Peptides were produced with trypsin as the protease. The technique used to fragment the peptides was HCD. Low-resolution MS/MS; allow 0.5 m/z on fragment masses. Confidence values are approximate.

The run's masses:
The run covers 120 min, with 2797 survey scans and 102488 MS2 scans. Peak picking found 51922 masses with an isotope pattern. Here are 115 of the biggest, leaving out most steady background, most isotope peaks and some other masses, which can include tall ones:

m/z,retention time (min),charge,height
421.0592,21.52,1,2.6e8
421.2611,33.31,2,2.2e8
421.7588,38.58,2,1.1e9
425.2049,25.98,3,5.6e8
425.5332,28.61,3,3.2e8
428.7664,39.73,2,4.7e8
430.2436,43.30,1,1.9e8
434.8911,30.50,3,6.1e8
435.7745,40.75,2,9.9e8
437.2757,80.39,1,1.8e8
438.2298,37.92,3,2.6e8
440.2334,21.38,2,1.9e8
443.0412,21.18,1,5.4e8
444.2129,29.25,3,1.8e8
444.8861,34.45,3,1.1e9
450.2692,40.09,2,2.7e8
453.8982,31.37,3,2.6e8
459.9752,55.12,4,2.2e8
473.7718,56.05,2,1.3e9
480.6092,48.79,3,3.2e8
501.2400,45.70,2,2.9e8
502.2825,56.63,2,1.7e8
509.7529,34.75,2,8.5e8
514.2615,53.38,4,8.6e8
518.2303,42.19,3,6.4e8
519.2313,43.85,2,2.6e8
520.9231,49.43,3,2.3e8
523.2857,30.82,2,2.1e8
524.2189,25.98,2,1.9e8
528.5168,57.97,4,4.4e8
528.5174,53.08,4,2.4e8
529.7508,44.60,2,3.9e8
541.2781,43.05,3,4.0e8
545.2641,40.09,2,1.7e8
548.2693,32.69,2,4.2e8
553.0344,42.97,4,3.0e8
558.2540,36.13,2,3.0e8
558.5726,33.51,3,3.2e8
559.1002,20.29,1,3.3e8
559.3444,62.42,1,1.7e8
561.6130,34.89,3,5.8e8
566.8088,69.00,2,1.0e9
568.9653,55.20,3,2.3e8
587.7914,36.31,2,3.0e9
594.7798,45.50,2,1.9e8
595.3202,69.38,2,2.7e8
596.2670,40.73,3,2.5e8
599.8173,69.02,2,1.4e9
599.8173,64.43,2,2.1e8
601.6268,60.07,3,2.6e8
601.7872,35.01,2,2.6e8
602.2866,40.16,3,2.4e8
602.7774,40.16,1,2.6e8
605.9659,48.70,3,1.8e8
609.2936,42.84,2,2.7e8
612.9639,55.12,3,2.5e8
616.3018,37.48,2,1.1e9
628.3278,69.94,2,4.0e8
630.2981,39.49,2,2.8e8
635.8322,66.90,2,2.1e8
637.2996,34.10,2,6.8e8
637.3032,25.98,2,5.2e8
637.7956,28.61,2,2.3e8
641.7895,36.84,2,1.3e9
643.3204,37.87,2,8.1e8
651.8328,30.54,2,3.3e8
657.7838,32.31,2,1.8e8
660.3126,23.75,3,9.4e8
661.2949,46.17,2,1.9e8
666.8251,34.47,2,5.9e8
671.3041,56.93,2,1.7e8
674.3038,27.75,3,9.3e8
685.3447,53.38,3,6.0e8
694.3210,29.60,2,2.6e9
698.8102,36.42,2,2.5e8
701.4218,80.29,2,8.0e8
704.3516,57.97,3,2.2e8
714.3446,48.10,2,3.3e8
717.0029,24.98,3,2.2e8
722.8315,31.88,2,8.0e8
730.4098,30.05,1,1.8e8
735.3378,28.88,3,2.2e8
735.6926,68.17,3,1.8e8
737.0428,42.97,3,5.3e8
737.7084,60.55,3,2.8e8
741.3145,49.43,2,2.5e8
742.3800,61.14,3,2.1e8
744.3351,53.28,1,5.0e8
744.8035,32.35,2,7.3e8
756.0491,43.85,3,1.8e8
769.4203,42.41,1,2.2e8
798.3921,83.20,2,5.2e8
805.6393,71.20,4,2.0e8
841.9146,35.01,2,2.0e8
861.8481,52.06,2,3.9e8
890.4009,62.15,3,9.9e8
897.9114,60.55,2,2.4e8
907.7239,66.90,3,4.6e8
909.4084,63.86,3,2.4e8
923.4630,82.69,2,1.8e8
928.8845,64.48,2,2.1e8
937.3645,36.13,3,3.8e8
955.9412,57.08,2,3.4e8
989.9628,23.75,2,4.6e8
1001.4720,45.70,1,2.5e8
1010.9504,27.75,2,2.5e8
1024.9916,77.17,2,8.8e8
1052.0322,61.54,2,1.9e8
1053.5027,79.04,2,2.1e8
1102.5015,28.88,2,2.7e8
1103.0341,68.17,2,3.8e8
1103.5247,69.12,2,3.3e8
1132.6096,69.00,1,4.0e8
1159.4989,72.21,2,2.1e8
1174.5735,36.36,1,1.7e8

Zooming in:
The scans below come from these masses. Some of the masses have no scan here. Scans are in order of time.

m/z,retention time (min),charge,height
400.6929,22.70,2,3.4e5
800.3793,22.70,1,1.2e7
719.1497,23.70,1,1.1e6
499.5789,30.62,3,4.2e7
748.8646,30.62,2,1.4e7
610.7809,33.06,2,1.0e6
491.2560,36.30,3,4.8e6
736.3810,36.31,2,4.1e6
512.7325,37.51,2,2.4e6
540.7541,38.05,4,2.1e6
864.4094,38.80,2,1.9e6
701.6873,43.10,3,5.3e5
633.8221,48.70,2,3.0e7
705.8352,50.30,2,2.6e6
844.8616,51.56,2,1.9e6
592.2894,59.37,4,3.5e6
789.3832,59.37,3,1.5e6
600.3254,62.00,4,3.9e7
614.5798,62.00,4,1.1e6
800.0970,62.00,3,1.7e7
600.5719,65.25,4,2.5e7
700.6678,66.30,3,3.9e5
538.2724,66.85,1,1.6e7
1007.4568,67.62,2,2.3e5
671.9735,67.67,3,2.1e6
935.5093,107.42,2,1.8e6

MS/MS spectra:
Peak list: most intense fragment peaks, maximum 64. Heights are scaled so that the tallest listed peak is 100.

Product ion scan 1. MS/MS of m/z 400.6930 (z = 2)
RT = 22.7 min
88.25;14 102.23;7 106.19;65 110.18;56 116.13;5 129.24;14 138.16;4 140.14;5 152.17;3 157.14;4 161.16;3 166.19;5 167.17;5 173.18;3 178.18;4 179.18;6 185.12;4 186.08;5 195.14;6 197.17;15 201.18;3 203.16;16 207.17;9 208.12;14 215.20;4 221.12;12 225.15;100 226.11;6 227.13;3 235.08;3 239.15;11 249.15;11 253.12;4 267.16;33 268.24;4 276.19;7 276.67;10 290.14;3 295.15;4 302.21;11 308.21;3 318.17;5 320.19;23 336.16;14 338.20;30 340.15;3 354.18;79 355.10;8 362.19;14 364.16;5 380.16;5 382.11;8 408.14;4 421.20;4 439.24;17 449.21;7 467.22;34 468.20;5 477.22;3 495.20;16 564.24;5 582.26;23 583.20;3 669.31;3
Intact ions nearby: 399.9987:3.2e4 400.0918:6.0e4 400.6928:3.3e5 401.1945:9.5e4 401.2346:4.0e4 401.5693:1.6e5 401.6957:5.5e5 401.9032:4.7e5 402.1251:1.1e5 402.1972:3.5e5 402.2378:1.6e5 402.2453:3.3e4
Ranking: {"ISHELDS": "95%"}
Annotated peaks: [(106.19, "y1"), (221.12, "y2"), (201.18, "b2"), (338.20, "b3"), (467.22, "b4"), (203.16, "y2-H2O"), (582.26, "y5-H2O"), (669.31, "y6-H2O"), (320.19, "b3-H2O"), (449.21, "b4-H2O"), (173.18, "a2"), (439.24, "a4"), (110.18, "immonium H"), (468.20, "b4 13C"), (583.20, "y5-H2O 13C")]

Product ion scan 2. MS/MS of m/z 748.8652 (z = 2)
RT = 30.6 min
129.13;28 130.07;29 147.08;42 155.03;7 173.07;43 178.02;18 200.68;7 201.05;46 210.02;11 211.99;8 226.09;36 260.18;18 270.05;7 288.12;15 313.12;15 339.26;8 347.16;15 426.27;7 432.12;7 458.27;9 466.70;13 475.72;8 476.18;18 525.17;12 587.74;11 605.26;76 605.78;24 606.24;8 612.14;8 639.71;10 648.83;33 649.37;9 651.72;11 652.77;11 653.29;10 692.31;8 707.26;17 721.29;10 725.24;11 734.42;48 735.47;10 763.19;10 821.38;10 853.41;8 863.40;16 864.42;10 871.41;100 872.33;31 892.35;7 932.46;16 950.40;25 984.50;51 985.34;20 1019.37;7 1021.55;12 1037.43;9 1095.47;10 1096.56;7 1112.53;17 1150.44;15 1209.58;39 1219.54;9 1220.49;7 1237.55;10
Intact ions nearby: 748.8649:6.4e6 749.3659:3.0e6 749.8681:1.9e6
Ranking: {"AESPQLHEEESLK": "99%"}
Annotated peaks: [(147.08, "y1"), (260.18, "y2"), (347.16, "y3"), (476.18, "y4"), (605.26, "y5"), (734.42, "y6"), (871.41, "y7"), (984.50, "y8"), (1112.53, "y9"), (1209.58, "y10"), (605.78, "y10^2+"), (648.83, "y11^2+"), (201.05, "b2"), (288.12, "b3"), (892.35, "b8"), (1021.55, "b9"), (1150.44, "b10"), (1237.55, "b11"), (129.13, "y1-H2O"), (130.07, "y1-NH3"), (458.27, "y4-H2O"), (853.41, "y7-H2O"), (1095.47, "y9-NH3"), (270.05, "b3-H2O"), (1219.54, "b11-H2O"), (173.07, "a2"), (735.47, "y6 13C"), (872.33, "y7 13C"), (985.34, "y8 13C"), (1096.56, "y9-NH3 13C")]

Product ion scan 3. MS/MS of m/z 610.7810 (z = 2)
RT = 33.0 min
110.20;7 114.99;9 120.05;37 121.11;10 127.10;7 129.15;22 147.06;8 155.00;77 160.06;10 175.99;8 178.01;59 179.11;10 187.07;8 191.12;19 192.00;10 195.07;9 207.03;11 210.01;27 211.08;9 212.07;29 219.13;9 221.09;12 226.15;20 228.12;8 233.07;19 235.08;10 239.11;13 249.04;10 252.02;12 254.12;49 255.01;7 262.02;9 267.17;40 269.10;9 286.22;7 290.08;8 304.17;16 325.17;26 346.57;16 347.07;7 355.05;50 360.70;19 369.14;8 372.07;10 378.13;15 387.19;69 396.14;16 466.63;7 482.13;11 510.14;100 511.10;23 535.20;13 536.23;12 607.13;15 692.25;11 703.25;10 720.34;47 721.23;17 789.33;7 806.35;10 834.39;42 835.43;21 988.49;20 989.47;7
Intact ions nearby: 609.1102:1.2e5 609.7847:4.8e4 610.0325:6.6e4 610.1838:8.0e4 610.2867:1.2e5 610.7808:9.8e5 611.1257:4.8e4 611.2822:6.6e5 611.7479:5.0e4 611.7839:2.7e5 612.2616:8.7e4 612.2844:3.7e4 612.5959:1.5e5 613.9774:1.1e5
Ranking: {"HEENPINPGVD": "99%"}
Annotated peaks: [(233.07, "y2"), (290.08, "y3"), (387.19, "y4"), (267.17, "b2"), (396.14, "b3"), (510.14, "b4"), (607.13, "b5"), (720.34, "b6"), (834.39, "b7"), (988.49, "b9"), (369.14, "y4-H2O"), (249.04, "b2-H2O"), (378.13, "b3-H2O"), (703.25, "b6-NH3"), (239.11, "a2"), (482.13, "a4"), (806.35, "a7"), (511.10, "b4 13C"), (721.23, "b6 13C"), (835.43, "b7 13C"), (989.47, "b9 13C")]

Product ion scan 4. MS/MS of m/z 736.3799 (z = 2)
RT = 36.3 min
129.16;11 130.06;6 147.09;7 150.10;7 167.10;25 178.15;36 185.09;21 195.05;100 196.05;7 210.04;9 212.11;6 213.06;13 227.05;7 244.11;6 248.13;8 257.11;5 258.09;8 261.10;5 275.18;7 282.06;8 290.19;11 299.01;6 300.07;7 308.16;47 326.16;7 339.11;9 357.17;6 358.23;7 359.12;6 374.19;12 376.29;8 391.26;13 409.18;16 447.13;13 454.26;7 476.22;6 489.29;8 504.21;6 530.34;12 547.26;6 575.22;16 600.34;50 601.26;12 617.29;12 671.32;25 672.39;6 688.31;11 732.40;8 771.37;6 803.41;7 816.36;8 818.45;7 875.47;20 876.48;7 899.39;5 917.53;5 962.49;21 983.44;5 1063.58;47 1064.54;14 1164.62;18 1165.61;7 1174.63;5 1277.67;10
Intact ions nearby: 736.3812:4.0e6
Ranking: {"GHLTPYADQLQTK": "99%"}
Annotated peaks: [(147.09, "y1"), (248.13, "y2"), (376.29, "y3"), (489.29, "y4"), (617.29, "y5"), (732.40, "y6"), (803.41, "y7"), (1063.58, "y9"), (1164.62, "y10"), (1277.67, "y11"), (195.05, "b2"), (308.16, "b3"), (409.18, "b4"), (983.44, "b9"), (129.16, "y1-H2O"), (358.23, "y3-H2O"), (600.34, "y5-NH3"), (290.19, "b3-H2O"), (391.26, "b4-H2O"), (167.10, "a2"), (601.26, "y5-NH3 13C"), (1064.54, "y9 13C"), (1165.61, "y10 13C")]

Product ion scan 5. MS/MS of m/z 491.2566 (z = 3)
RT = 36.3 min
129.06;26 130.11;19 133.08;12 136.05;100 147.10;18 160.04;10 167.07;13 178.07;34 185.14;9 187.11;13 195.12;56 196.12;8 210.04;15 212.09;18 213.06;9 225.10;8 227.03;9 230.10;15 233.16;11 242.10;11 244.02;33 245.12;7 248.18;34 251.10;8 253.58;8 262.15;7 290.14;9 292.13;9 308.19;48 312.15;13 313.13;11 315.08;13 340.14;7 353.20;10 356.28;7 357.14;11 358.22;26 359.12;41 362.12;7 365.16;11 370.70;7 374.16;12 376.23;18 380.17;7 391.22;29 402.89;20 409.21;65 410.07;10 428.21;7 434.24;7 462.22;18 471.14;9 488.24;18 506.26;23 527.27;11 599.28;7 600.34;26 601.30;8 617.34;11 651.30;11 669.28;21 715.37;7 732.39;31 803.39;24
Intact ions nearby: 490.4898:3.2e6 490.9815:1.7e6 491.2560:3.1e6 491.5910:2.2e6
Same neutral mass as scan 4, in a different charge state and at about the same time. Shared peaks include that scan's b3, b4, y1, y2, y3, y5, y6 and y7.
Ranking: {"GHLTPYADQLQTK": "99%"}
Annotated peaks: [(147.10, "y1"), (248.18, "y2"), (376.23, "y3"), (617.34, "y5"), (732.39, "y6"), (803.39, "y7"), (195.12, "b2"), (308.19, "b3"), (409.21, "b4"), (506.26, "b5"), (253.58, "b5^2+"), (669.28, "b6"), (370.70, "b7^2+"), (428.21, "b8^2+"), (129.06, "y1-H2O"), (230.10, "y2-H2O"), (599.28, "y5-H2O"), (600.34, "y5-NH3"), (715.37, "y6-NH3"), (290.14, "b3-H2O"), (391.22, "b4-H2O"), (488.24, "b5-H2O"), (651.30, "b6-H2O"), (167.07, "a2"), (136.05, "immonium Y"), (410.07, "b4 13C"), (601.30, "y5-NH3 13C")]

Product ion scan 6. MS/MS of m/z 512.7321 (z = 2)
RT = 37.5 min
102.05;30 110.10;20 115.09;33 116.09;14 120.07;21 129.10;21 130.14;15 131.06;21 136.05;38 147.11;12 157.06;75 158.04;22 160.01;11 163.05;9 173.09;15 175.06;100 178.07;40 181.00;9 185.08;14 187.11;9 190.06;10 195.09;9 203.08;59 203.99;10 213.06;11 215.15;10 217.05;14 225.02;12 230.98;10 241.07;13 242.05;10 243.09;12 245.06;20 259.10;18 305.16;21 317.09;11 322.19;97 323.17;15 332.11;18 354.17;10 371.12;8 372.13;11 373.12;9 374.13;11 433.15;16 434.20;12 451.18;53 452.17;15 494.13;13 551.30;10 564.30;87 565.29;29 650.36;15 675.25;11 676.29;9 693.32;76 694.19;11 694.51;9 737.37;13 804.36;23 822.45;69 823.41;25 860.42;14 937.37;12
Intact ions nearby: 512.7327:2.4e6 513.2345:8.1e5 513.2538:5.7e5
Ranking: {"SDEELEFR": "99%"}
Annotated peaks: [(322.19, "y2"), (451.18, "y3"), (564.30, "y4"), (693.32, "y5"), (822.45, "y6"), (937.37, "y7"), (203.08, "b2"), (332.11, "b3"), (157.06, "y1-H2O"), (305.16, "y2-NH3"), (804.36, "y6-H2O"), (185.08, "b2-H2O"), (175.06, "a2 or y1"), (433.15, "a4 or y3-H2O"), (675.25, "a6 or y5-H2O"), (120.07, "immonium F"), (452.17, "y3 13C"), (565.29, "y4 13C"), (694.19, "y5 13C"), (823.41, "y6 13C")]

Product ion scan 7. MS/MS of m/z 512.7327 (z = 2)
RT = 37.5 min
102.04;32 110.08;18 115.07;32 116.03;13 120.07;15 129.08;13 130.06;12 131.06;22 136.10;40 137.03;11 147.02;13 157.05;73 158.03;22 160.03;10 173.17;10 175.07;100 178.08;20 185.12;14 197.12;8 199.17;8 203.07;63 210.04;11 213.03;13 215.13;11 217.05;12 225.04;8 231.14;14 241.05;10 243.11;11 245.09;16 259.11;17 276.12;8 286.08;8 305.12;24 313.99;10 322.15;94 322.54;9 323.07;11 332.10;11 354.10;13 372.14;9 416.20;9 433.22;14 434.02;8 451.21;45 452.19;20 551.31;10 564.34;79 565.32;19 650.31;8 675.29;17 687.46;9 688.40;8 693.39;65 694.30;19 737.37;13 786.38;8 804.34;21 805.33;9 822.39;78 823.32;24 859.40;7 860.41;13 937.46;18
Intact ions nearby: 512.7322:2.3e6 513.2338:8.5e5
The same precursor as scan 6 and at about the same time. The peaks in common include that scan's b2, b3, y2, y3, y4, y5, y6 and y7.
Ranking: {"SDEELEFR": "99%"}
Annotated peaks: [(322.15, "y2"), (451.21, "y3"), (564.34, "y4"), (693.39, "y5"), (822.39, "y6"), (937.46, "y7"), (203.07, "b2"), (332.10, "b3"), (157.05, "y1-H2O"), (305.12, "y2-NH3"), (433.22, "y3-H2O"), (804.34, "y6-H2O"), (185.12, "b2-H2O"), (175.07, "y1 or a2"), (675.29, "a6 or y5-H2O"), (120.07, "immonium F"), (565.32, "y4 13C"), (694.30, "y5 13C"), (823.32, "y6 13C")]

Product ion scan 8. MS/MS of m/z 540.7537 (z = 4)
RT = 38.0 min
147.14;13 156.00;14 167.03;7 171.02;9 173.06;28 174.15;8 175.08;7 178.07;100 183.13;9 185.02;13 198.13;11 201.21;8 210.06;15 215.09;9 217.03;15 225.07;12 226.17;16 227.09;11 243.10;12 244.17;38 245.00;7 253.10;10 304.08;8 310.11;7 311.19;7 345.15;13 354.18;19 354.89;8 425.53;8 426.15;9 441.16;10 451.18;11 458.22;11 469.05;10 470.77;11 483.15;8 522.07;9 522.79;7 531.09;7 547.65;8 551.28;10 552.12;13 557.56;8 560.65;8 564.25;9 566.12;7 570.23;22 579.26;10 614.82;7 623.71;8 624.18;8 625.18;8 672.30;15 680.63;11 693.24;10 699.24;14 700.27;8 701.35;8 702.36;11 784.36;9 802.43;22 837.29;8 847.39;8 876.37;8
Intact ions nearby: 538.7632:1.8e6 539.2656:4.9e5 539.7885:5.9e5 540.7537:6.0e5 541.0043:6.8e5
Ranking: {"TDHSEETNSDELSKELTPK": "99%"}
Annotated peaks: [(147.14, "y1"), (244.17, "y2"), (345.15, "y3"), (173.06, "y3^2+"), (802.43, "y7"), (522.79, "y9^2+"), (217.03, "b2"), (354.18, "b3"), (178.07, "b3^2+"), (441.16, "b4"), (570.23, "b5"), (699.24, "b6"), (226.17, "y2-H2O"), (458.22, "y4 or y8^2+"), (700.27, "b6 13C")]

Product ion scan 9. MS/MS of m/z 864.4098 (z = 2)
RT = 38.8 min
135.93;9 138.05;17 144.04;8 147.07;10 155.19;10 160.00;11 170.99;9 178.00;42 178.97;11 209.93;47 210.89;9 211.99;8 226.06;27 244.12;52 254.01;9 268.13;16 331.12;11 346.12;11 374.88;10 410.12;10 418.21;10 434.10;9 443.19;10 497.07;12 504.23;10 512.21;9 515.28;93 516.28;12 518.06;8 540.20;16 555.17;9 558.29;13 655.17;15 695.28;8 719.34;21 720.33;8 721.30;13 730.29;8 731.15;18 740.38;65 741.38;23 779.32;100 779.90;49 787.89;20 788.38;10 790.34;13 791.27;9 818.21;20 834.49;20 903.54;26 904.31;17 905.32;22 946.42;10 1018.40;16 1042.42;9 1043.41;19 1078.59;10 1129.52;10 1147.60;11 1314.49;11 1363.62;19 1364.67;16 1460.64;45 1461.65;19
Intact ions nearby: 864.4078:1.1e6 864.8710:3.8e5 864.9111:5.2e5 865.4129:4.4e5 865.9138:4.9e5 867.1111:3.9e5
Ranking: {"LGPPSEEDYPQPSSPK": "99%"}
Annotated peaks: [(147.07, "y1"), (244.12, "y2"), (331.12, "y3"), (418.21, "y4"), (515.28, "y5"), (740.38, "y7"), (903.54, "y8"), (1018.40, "y9"), (1147.60, "y10"), (1363.62, "y12"), (1460.64, "y13"), (779.32, "y14^2+"), (170.99, "b2"), (268.13, "b3"), (226.06, "y2-H2O"), (1129.52, "y10-H2O"), (135.93, "immonium Y"), (516.28, "y5 13C"), (741.38, "y7 13C"), (1364.67, "y12 13C"), (1461.65, "y13 13C")]

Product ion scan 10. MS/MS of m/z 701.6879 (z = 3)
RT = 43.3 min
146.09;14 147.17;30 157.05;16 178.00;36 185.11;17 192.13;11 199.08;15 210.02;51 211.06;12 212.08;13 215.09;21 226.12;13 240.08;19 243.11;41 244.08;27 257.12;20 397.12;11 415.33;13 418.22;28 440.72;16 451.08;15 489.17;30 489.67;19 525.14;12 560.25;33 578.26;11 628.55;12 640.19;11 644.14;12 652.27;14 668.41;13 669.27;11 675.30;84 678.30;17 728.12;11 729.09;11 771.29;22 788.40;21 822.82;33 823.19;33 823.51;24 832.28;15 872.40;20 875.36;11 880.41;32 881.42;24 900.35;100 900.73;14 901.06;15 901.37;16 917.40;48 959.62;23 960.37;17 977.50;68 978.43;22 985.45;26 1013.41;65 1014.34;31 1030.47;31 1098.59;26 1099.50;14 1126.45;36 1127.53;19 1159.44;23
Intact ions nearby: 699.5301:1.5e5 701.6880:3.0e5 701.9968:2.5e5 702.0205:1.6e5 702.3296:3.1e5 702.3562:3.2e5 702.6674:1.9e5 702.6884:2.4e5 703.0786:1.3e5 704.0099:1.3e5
Ranking: {"AGNREENEILPPDHLN(+0.98)GVK": "90%"}
Annotated peaks: [(147.17, "y1"), (418.22, "y4"), (668.41, "y6"), (880.41, "y8"), (440.72, "y8^2+"), (977.50, "y9"), (489.17, "y9^2+"), (788.40, "y14^2+"), (678.30, "y18^3+"), (243.11, "b3"), (771.29, "b7"), (900.35, "b8"), (1013.41, "b9"), (1126.45, "b10"), (901.06, "b16^2+"), (215.09, "a3"), (872.40, "a8"), (978.43, "y9 13C"), (1014.34, "b9 13C"), (1127.53, "b10 13C")]

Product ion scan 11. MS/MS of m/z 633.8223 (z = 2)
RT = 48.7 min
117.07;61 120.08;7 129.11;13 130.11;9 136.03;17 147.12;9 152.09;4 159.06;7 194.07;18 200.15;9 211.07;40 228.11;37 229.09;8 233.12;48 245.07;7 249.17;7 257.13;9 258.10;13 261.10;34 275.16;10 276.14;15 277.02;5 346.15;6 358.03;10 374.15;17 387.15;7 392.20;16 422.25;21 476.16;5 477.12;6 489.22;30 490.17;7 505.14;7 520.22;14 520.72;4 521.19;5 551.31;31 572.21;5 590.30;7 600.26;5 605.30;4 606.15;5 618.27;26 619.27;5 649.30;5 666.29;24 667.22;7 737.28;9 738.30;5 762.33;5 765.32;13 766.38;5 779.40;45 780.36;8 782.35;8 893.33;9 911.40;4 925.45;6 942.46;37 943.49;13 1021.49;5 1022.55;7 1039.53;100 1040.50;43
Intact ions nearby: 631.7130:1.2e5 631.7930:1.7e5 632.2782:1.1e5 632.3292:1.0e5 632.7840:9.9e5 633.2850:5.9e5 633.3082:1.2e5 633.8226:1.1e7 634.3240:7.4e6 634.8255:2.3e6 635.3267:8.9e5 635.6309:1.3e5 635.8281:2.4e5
Ranking: {"VQPYLDEFQK": "99%"}
Annotated peaks: [(147.12, "y1"), (275.16, "y2"), (422.25, "y3"), (551.31, "y4"), (666.29, "y5"), (779.40, "y6"), (942.46, "y7"), (1039.53, "y8"), (520.22, "y8^2+"), (228.11, "b2"), (129.11, "y1-H2O"), (257.13, "y2-H2O"), (258.10, "y2-NH3"), (649.30, "y5-NH3"), (762.33, "y6-NH3"), (925.45, "y7-NH3"), (1021.49, "y8-H2O"), (1022.55, "y8-NH3"), (211.07, "b2-NH3"), (200.15, "a2"), (120.08, "immonium F"), (136.03, "immonium Y"), (667.22, "y5 13C"), (780.36, "y6 13C"), (943.49, "y7 13C"), (1040.50, "y8 13C")]

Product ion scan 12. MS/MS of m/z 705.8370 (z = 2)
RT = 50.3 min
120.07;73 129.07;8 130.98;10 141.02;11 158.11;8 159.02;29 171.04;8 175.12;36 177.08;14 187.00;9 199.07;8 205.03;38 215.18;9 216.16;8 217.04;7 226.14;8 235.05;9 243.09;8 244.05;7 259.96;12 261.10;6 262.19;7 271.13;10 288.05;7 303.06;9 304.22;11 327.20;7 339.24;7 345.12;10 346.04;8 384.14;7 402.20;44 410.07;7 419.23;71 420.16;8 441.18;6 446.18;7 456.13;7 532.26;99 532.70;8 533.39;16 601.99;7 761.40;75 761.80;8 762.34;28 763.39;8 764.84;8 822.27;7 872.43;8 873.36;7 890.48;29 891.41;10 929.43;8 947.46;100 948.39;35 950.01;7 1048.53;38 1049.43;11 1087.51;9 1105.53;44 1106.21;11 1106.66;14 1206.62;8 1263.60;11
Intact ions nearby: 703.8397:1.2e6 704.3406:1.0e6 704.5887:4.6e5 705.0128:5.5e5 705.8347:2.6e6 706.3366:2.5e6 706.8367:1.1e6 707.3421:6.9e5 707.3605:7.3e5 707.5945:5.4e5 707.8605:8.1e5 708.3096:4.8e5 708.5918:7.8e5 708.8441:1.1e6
Ranking: {"FGTGTGEGGDIPFR": "99%"}
Annotated peaks: [(175.12, "y1"), (419.23, "y3"), (532.26, "y4"), (761.40, "y7"), (890.48, "y8"), (947.46, "y9"), (1048.53, "y10"), (1105.53, "y11"), (1206.62, "y12"), (1263.60, "y13"), (205.03, "b2"), (158.11, "y1-NH3"), (304.22, "y2-H2O"), (402.20, "y3-NH3"), (872.43, "y8-H2O"), (929.43, "y9-H2O"), (1087.51, "y11-H2O"), (187.00, "b2-H2O"), (288.05, "b3-H2O"), (345.12, "b4-H2O"), (446.18, "b5-H2O"), (177.08, "a2"), (420.16, "y3 13C"), (891.41, "y8 13C"), (948.39, "y9 13C"), (1049.43, "y10 13C")]

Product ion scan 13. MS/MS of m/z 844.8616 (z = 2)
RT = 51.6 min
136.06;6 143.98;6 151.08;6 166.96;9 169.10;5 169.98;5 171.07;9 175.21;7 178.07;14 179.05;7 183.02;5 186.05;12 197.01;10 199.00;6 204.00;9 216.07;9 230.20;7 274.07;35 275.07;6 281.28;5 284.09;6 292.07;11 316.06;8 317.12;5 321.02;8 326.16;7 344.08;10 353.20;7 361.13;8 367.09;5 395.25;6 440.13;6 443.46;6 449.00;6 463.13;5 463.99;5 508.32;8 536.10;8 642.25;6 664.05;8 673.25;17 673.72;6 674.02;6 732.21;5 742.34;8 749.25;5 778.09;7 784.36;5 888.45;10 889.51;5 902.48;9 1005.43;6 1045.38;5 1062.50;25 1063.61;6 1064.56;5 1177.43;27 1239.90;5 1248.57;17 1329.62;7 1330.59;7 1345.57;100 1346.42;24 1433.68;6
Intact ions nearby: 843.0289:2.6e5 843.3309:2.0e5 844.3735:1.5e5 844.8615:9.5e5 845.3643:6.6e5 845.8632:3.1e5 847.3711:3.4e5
Ranking: {"GANTPADC(+57.02)C(+57.02)FSFVSR": "99%"}
Annotated peaks: [(175.21, "y1"), (361.13, "y3"), (508.32, "y4"), (742.34, "y6"), (902.48, "y7"), (1062.50, "y8"), (1177.43, "y9"), (1248.57, "y10"), (1345.57, "y11"), (673.25, "y11^2+"), (344.08, "b4"), (1045.38, "y8-NH3"), (326.16, "b4-H2O"), (316.06, "a4"), (1063.61, "y8 13C"), (1346.42, "y11 13C")]

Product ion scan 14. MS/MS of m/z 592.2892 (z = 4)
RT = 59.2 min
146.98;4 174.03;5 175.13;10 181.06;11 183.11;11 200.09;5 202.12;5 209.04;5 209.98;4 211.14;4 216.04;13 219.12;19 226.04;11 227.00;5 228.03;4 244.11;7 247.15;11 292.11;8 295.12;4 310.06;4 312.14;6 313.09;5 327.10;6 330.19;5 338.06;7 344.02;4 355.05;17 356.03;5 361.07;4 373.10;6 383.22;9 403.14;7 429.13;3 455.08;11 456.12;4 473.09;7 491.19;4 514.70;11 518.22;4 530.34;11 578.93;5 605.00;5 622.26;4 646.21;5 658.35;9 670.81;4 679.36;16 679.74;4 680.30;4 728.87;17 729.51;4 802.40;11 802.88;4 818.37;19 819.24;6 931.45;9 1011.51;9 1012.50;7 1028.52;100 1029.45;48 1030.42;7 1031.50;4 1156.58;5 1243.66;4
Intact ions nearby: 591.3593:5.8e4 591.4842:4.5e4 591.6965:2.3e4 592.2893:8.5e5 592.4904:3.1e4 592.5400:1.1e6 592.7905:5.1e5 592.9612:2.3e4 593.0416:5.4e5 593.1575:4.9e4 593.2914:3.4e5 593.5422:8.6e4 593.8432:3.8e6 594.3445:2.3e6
Ranking: {"ENEYQVFVNSKPIC(+57.02)QFAHR": "99%"}
Annotated peaks: [(175.13, "y1"), (312.14, "y2"), (383.22, "y3"), (530.34, "y4"), (658.35, "y5"), (818.37, "y6"), (931.45, "y7"), (1028.52, "y8"), (514.70, "y8^2+"), (1156.58, "y9"), (578.93, "y9^2+"), (1243.66, "y10"), (622.26, "y10^2+"), (679.36, "y11^2+"), (728.87, "y12^2+"), (802.40, "y13^2+"), (244.11, "b2"), (373.10, "b3"), (295.12, "y2-NH3"), (1011.51, "y8-NH3"), (226.04, "b2-H2O"), (355.05, "b3-H2O"), (518.22, "b4-H2O"), (646.21, "b5-H2O"), (216.04, "a2"), (819.24, "y6 13C"), (1012.50, "y8-NH3 13C"), (1029.45, "y8 13C")]

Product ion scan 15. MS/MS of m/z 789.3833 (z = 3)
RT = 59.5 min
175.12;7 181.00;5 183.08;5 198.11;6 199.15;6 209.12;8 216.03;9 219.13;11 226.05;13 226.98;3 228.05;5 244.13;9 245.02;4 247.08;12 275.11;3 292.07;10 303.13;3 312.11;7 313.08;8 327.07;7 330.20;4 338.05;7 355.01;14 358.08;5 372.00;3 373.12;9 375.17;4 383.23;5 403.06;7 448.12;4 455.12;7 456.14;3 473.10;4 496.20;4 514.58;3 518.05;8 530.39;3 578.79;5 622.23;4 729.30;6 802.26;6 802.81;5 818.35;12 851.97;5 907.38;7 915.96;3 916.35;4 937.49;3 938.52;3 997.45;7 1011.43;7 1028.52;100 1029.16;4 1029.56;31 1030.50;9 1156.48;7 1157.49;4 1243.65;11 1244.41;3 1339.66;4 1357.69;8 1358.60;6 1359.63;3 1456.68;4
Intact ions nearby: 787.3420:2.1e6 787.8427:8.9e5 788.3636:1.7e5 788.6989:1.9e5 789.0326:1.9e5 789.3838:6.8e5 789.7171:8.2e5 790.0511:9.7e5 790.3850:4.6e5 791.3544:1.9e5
The same neutral mass as scan 14, in a different charge state and at about the same time. The peaks in common include scan 14's y3, y4, y6, y8, y9, y9^2+, y10 and y10^2+.
Ranking: {"ENEYQVFVNSKPIC(+57.02)QFAHR": "99%"}
Annotated peaks: [(175.12, "y1"), (312.11, "y2"), (383.23, "y3"), (530.39, "y4"), (818.35, "y6"), (1028.52, "y8"), (1156.48, "y9"), (578.79, "y9^2+"), (1243.65, "y10"), (622.23, "y10^2+"), (1357.69, "y11"), (1456.68, "y12"), (851.97, "y14^2+"), (915.96, "y15^2+"), (997.45, "y16^2+"), (244.13, "b2"), (373.12, "b3"), (1339.66, "y11-H2O"), (226.05, "b2-H2O"), (355.01, "b3-H2O"), (518.05, "b4-H2O"), (216.03, "a2"), (1157.49, "y9 13C"), (1358.60, "y11 13C")]

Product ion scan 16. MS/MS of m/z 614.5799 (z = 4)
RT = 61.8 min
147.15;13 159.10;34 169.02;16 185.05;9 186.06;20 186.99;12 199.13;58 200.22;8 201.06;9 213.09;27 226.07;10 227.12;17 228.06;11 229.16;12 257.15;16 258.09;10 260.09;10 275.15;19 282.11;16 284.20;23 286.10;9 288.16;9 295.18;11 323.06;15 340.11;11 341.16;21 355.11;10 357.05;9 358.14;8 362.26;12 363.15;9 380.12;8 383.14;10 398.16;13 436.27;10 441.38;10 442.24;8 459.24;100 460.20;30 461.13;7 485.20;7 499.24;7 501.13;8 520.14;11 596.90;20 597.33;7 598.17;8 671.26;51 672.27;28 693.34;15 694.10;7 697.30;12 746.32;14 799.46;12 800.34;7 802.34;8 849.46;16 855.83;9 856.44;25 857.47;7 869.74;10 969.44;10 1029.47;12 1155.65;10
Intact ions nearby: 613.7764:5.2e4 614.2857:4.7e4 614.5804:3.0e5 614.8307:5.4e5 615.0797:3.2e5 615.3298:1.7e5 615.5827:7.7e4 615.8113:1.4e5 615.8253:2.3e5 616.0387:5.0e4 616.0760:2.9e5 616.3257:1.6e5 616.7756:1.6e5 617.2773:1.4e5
Ranking: {"LLNNKYPDAVATWLK(+57.02)PDPSQK": "70%"}
Annotated peaks: [(147.15, "y1"), (275.15, "y2"), (362.26, "y3"), (459.24, "y4"), (671.26, "y6"), (856.44, "y7"), (969.44, "y8"), (485.20, "y8^2+"), (1155.65, "y9"), (227.12, "b2"), (341.16, "b3"), (746.32, "b6"), (1029.47, "b9"), (257.15, "y2-H2O"), (199.13, "a2"), (159.10, "immonium W"), (460.20, "y4 13C"), (672.27, "y6 13C"), (857.47, "y7 13C")]

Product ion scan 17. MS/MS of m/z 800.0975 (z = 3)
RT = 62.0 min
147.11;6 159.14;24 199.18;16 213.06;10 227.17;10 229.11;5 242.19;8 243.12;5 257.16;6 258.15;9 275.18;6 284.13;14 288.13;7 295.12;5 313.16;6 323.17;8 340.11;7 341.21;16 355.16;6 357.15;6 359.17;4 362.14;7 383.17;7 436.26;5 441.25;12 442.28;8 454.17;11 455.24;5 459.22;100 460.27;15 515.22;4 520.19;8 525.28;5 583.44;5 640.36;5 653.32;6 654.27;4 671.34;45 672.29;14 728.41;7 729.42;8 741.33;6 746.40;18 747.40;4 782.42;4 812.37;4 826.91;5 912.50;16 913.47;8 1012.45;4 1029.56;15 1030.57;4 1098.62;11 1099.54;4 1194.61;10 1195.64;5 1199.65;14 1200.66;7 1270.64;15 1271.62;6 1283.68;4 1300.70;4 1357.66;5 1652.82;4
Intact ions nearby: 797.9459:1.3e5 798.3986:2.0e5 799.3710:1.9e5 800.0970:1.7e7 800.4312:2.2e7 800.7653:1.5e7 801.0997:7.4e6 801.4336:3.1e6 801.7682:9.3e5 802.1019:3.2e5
Ranking: {"LLNNKYPDAVATWLKPDPSQK": "99%"}
Annotated peaks: [(147.11, "y1"), (275.18, "y2"), (362.14, "y3"), (459.22, "y4"), (671.34, "y6"), (912.50, "y8"), (1098.62, "y9"), (1270.64, "y11"), (1652.82, "y15"), (826.91, "y15^2+"), (227.17, "b2"), (341.21, "b3"), (583.44, "b5"), (746.40, "b6"), (515.22, "b9^2+"), (1300.70, "b12"), (257.16, "y2-H2O"), (258.15, "y2-NH3"), (441.25, "y4-H2O"), (653.32, "y6-H2O"), (782.42, "y7-NH3"), (323.17, "b3-H2O"), (728.41, "b6-H2O"), (729.42, "b6-NH3"), (1012.45, "b9-NH3"), (1283.68, "b12-NH3"), (199.18, "a2"), (313.16, "a3"), (1029.56, "b9 or y18^2+"), (1199.65, "y10 or b11"), (159.14, "immonium W"), (460.27, "y4 13C"), (672.29, "y6 13C"), (747.40, "b6 13C"), (913.47, "y8 13C"), (1099.54, "y9 13C"), (1271.62, "y11 13C")]

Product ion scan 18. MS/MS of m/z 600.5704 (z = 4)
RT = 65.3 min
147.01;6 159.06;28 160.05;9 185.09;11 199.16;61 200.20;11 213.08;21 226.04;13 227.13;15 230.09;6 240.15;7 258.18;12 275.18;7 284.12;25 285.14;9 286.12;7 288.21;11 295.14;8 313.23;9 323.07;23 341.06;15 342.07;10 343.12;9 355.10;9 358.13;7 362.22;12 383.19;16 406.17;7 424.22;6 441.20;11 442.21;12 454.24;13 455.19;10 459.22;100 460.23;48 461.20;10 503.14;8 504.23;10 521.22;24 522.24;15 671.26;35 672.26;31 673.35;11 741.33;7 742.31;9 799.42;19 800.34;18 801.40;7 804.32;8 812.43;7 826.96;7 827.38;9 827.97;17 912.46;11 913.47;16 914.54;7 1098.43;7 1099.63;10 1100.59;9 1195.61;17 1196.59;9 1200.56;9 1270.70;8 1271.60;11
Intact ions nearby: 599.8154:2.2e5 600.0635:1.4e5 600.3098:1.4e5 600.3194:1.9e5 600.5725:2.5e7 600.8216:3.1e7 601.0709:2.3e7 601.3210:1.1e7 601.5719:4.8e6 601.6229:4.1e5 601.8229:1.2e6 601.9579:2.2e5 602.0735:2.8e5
Ranking: {"LLN(+0.98)NKYPDAVATWLKPDPSQK": "45%", "LLNN(+0.98)KYPDAVATWLKPDPSQK": "30%"}
The site of the modification is ambiguous.
Annotated peaks (best match): [(147.01, "y1"), (275.18, "y2"), (362.22, "y3"), (459.22, "y4"), (230.09, "y4^2+"), (671.26, "y6"), (799.42, "y7"), (912.46, "y8"), (1098.43, "y9"), (1270.70, "y11"), (424.22, "y11^3+"), (826.96, "y15^2+"), (227.13, "b2"), (1200.56, "b11"), (913.47, "b16^2+"), (258.18, "y2-NH3"), (441.20, "y4-H2O"), (442.21, "y4-NH3"), (199.16, "a2"), (159.06, "immonium W")]

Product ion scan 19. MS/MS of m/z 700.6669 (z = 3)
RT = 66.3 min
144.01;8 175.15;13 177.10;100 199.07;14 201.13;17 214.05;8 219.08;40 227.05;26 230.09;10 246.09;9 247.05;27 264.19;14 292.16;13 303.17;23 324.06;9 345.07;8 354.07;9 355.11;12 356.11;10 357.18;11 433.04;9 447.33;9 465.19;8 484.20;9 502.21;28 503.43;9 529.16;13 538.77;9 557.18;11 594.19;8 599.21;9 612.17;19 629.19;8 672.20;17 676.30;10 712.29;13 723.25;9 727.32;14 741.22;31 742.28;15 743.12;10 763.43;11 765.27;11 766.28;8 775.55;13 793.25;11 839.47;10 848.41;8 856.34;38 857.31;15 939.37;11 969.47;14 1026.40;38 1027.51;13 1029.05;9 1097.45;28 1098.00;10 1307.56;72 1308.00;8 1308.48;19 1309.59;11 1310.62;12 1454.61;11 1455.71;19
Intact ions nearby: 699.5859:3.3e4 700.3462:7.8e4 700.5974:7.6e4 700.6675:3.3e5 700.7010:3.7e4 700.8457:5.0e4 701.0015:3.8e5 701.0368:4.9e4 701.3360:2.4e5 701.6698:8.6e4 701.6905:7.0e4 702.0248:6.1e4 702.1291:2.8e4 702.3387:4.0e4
Ranking: {"(+57.02)-FSPEKFPLAGLDENYC(+57.02)R": "70%"}
Annotated peaks: [(175.15, "y1"), (612.17, "y4"), (741.22, "y5"), (856.34, "y6"), (969.47, "y7"), (1026.40, "y8"), (1097.45, "y9"), (1307.56, "y11"), (1454.61, "y12"), (292.16, "b2"), (502.21, "b8^2+"), (594.19, "y4-H2O"), (723.25, "y5-H2O"), (939.37, "y16-H2O^2+"), (629.19, "b5-NH3"), (177.10, "a1"), (264.19, "a2"), (742.28, "y5 13C"), (857.31, "y6 13C"), (1027.51, "y8 13C")]

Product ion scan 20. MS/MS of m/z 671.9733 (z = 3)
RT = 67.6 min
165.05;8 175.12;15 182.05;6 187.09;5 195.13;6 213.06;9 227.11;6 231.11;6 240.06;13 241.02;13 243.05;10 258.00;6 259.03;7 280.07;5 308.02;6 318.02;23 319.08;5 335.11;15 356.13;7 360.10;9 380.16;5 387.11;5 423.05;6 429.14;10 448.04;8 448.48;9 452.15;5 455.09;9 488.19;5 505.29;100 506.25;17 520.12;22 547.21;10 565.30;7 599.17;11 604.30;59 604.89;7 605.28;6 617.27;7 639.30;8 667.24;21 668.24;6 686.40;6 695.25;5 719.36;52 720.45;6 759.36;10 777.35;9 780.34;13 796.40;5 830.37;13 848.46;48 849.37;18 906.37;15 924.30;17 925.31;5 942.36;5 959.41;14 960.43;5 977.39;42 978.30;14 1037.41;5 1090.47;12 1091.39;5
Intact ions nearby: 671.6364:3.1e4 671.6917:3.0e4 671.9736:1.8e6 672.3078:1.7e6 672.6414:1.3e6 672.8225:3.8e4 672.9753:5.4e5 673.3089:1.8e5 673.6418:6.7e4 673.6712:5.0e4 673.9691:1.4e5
Ranking: {"EKPDFC(+57.02)FLEEDVGIC(+57.02)R": "99%"}
Annotated peaks: [(175.12, "y1"), (335.11, "y2"), (505.29, "y4"), (604.30, "y5"), (719.36, "y6"), (360.10, "y6^2+"), (848.46, "y7"), (977.39, "y8"), (1090.47, "y9"), (258.00, "b2"), (617.27, "b5"), (777.35, "b6"), (924.30, "b7"), (1037.41, "b8"), (318.02, "y2-NH3"), (488.19, "y4-NH3"), (959.41, "y8-H2O"), (240.06, "b2-H2O"), (241.02, "b2-NH3"), (452.15, "b4-H2O"), (599.17, "b5-H2O"), (759.36, "b6-H2O"), (906.37, "b7-H2O"), (639.30, "b10-H2O^2+"), (830.37, "y13^2+ or y7-H2O"), (506.25, "y4 13C"), (720.45, "y6 13C"), (849.37, "y7 13C"), (925.31, "b7 13C"), (978.30, "y8 13C"), (1091.39, "y9 13C")]

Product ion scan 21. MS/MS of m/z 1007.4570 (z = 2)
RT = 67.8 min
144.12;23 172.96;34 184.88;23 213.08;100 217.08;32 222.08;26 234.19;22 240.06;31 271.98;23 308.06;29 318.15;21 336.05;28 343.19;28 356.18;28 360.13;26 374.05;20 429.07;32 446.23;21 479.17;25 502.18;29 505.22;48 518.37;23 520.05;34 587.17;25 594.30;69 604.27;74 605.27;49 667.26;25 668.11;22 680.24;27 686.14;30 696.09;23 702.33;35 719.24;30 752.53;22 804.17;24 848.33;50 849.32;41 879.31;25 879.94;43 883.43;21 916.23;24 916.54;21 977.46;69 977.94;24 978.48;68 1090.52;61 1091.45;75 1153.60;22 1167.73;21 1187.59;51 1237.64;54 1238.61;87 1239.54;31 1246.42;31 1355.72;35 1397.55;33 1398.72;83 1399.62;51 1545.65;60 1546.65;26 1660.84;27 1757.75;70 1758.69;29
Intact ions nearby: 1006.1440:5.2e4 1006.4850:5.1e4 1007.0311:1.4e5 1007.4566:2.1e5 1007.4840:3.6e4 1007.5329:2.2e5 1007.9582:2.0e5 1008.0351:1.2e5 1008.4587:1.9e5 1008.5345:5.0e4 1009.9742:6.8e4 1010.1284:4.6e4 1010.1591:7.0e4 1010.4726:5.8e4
The same neutral mass as scan 20, in a different charge state and at about the same time. Recurring here: scan 20's y4, y5, y6, y7, y8 and y9.
Ranking: {"EKPDFC(+57.02)FLEEDVGIC(+57.02)R": "99%"}
Annotated peaks: [(505.22, "y4"), (604.27, "y5"), (719.24, "y6"), (848.33, "y7"), (977.46, "y8"), (1090.52, "y9"), (1237.64, "y10"), (1397.55, "y11"), (879.31, "y14^2+"), (318.15, "y2-NH3"), (587.17, "y5-NH3"), (702.33, "y6-NH3"), (240.06, "b2-H2O")]

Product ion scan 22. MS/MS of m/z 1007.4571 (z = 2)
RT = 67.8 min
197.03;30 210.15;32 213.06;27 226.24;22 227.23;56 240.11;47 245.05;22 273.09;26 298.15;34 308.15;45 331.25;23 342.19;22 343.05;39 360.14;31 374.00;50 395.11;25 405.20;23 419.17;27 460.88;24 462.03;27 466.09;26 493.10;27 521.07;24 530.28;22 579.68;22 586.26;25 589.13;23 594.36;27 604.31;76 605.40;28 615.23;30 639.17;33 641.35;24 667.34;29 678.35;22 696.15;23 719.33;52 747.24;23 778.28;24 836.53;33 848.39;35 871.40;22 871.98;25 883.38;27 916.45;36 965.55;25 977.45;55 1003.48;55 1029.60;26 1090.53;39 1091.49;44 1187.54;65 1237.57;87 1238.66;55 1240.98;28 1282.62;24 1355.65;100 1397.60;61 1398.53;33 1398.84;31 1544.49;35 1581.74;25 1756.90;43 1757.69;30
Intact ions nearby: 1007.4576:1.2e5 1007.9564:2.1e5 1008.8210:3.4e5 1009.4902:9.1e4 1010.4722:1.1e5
The same precursor as scan 21 and at about the same time. Recurring here: scan 21's y5, y6, y7, y8, y9, y10 and y11.
Ranking: {"EKPDFC(+57.02)FLEEDVGIC(+57.02)R": "99%"}
Annotated peaks: [(604.31, "y5"), (719.33, "y6"), (848.39, "y7"), (977.45, "y8"), (1090.53, "y9"), (1237.57, "y10"), (1397.60, "y11"), (1544.49, "y12"), (1756.90, "y14"), (586.26, "y5-H2O"), (240.11, "b2-H2O"), (605.40, "y5 13C"), (1238.66, "y10 13C"), (1398.53, "y11 13C")]

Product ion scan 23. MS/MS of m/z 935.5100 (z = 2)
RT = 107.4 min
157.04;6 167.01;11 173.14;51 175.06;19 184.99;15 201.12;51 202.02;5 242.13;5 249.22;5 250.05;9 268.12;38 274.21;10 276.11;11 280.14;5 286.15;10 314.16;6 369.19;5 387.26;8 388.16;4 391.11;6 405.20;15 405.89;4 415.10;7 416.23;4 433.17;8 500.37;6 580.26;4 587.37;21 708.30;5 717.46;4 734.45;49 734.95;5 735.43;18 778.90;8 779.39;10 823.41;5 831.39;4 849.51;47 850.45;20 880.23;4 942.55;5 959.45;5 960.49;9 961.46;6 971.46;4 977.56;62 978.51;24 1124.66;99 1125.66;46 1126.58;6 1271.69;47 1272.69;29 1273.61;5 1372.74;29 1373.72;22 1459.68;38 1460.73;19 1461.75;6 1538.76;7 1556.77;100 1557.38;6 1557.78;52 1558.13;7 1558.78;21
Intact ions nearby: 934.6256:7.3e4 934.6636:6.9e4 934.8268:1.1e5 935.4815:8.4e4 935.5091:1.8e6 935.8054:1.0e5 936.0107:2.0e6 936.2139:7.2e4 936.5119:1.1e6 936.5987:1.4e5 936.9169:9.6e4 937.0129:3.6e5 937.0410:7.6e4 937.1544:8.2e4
Ranking: {"SLLPSTFFQDFSLLVR": "99%"}
Annotated peaks: [(175.06, "y1"), (274.21, "y2"), (387.26, "y3"), (500.37, "y4"), (587.37, "y5"), (734.45, "y6"), (849.51, "y7"), (977.56, "y8"), (1124.66, "y9"), (1271.69, "y10"), (1372.74, "y11"), (1459.68, "y12"), (1556.77, "y13"), (779.39, "y13^2+"), (201.12, "b2"), (314.16, "b3"), (157.04, "y1-H2O"), (369.19, "y3-H2O"), (717.46, "y6-NH3"), (831.39, "y7-H2O"), (959.45, "y8-H2O"), (960.49, "y8-NH3"), (1538.76, "y13-H2O"), (173.14, "a2"), (286.15, "a3"), (850.45, "y7 13C"), (961.46, "y8-NH3 13C"), (978.51, "y8 13C"), (1125.66, "y9 13C"), (1272.69, "y10 13C"), (1373.72, "y11 13C"), (1460.73, "y12 13C")]

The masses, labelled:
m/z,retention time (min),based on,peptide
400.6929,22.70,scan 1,ISHELDS
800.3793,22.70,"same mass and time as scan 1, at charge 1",ISHELDS
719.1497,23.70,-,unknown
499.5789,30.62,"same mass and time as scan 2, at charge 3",AESPQLHEEESLK
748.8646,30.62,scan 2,AESPQLHEEESLK
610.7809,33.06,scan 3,HEENPINPGVD
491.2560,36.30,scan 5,GHLTPYADQLQTK
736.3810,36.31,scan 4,GHLTPYADQLQTK
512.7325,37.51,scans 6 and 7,SDEELEFR
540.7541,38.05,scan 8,TDHSEETNSDELSKELTPK
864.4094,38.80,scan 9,LGPPSEEDYPQPSSPK
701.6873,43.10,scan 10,AGNREENEILPPDHLN(+0.98)GVK
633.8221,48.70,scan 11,VQPYLDEFQK
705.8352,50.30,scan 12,FGTGTGEGGDIPFR
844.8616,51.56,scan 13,GANTPADC(+57.02)C(+57.02)FSFVSR
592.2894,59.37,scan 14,ENEYQVFVNSKPIC(+57.02)QFAHR
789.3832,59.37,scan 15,ENEYQVFVNSKPIC(+57.02)QFAHR
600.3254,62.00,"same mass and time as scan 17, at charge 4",LLNNKYPDAVATWLKPDPSQK
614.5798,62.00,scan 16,LLNNKYPDAVATWLK(+57.02)PDPSQK (uncertain)
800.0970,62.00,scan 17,LLNNKYPDAVATWLKPDPSQK
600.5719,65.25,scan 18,LLN(+0.98)NKYPDAVATWLKPDPSQK (only a guess)
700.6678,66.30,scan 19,(+57.02)-FSPEKFPLAGLDENYC(+57.02)R (uncertain)
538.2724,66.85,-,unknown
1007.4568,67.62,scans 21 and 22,EKPDFC(+57.02)FLEEDVGIC(+57.02)R
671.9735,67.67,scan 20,EKPDFC(+57.02)FLEEDVGIC(+57.02)R
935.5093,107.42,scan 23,SLLPSTFFQDFSLLVR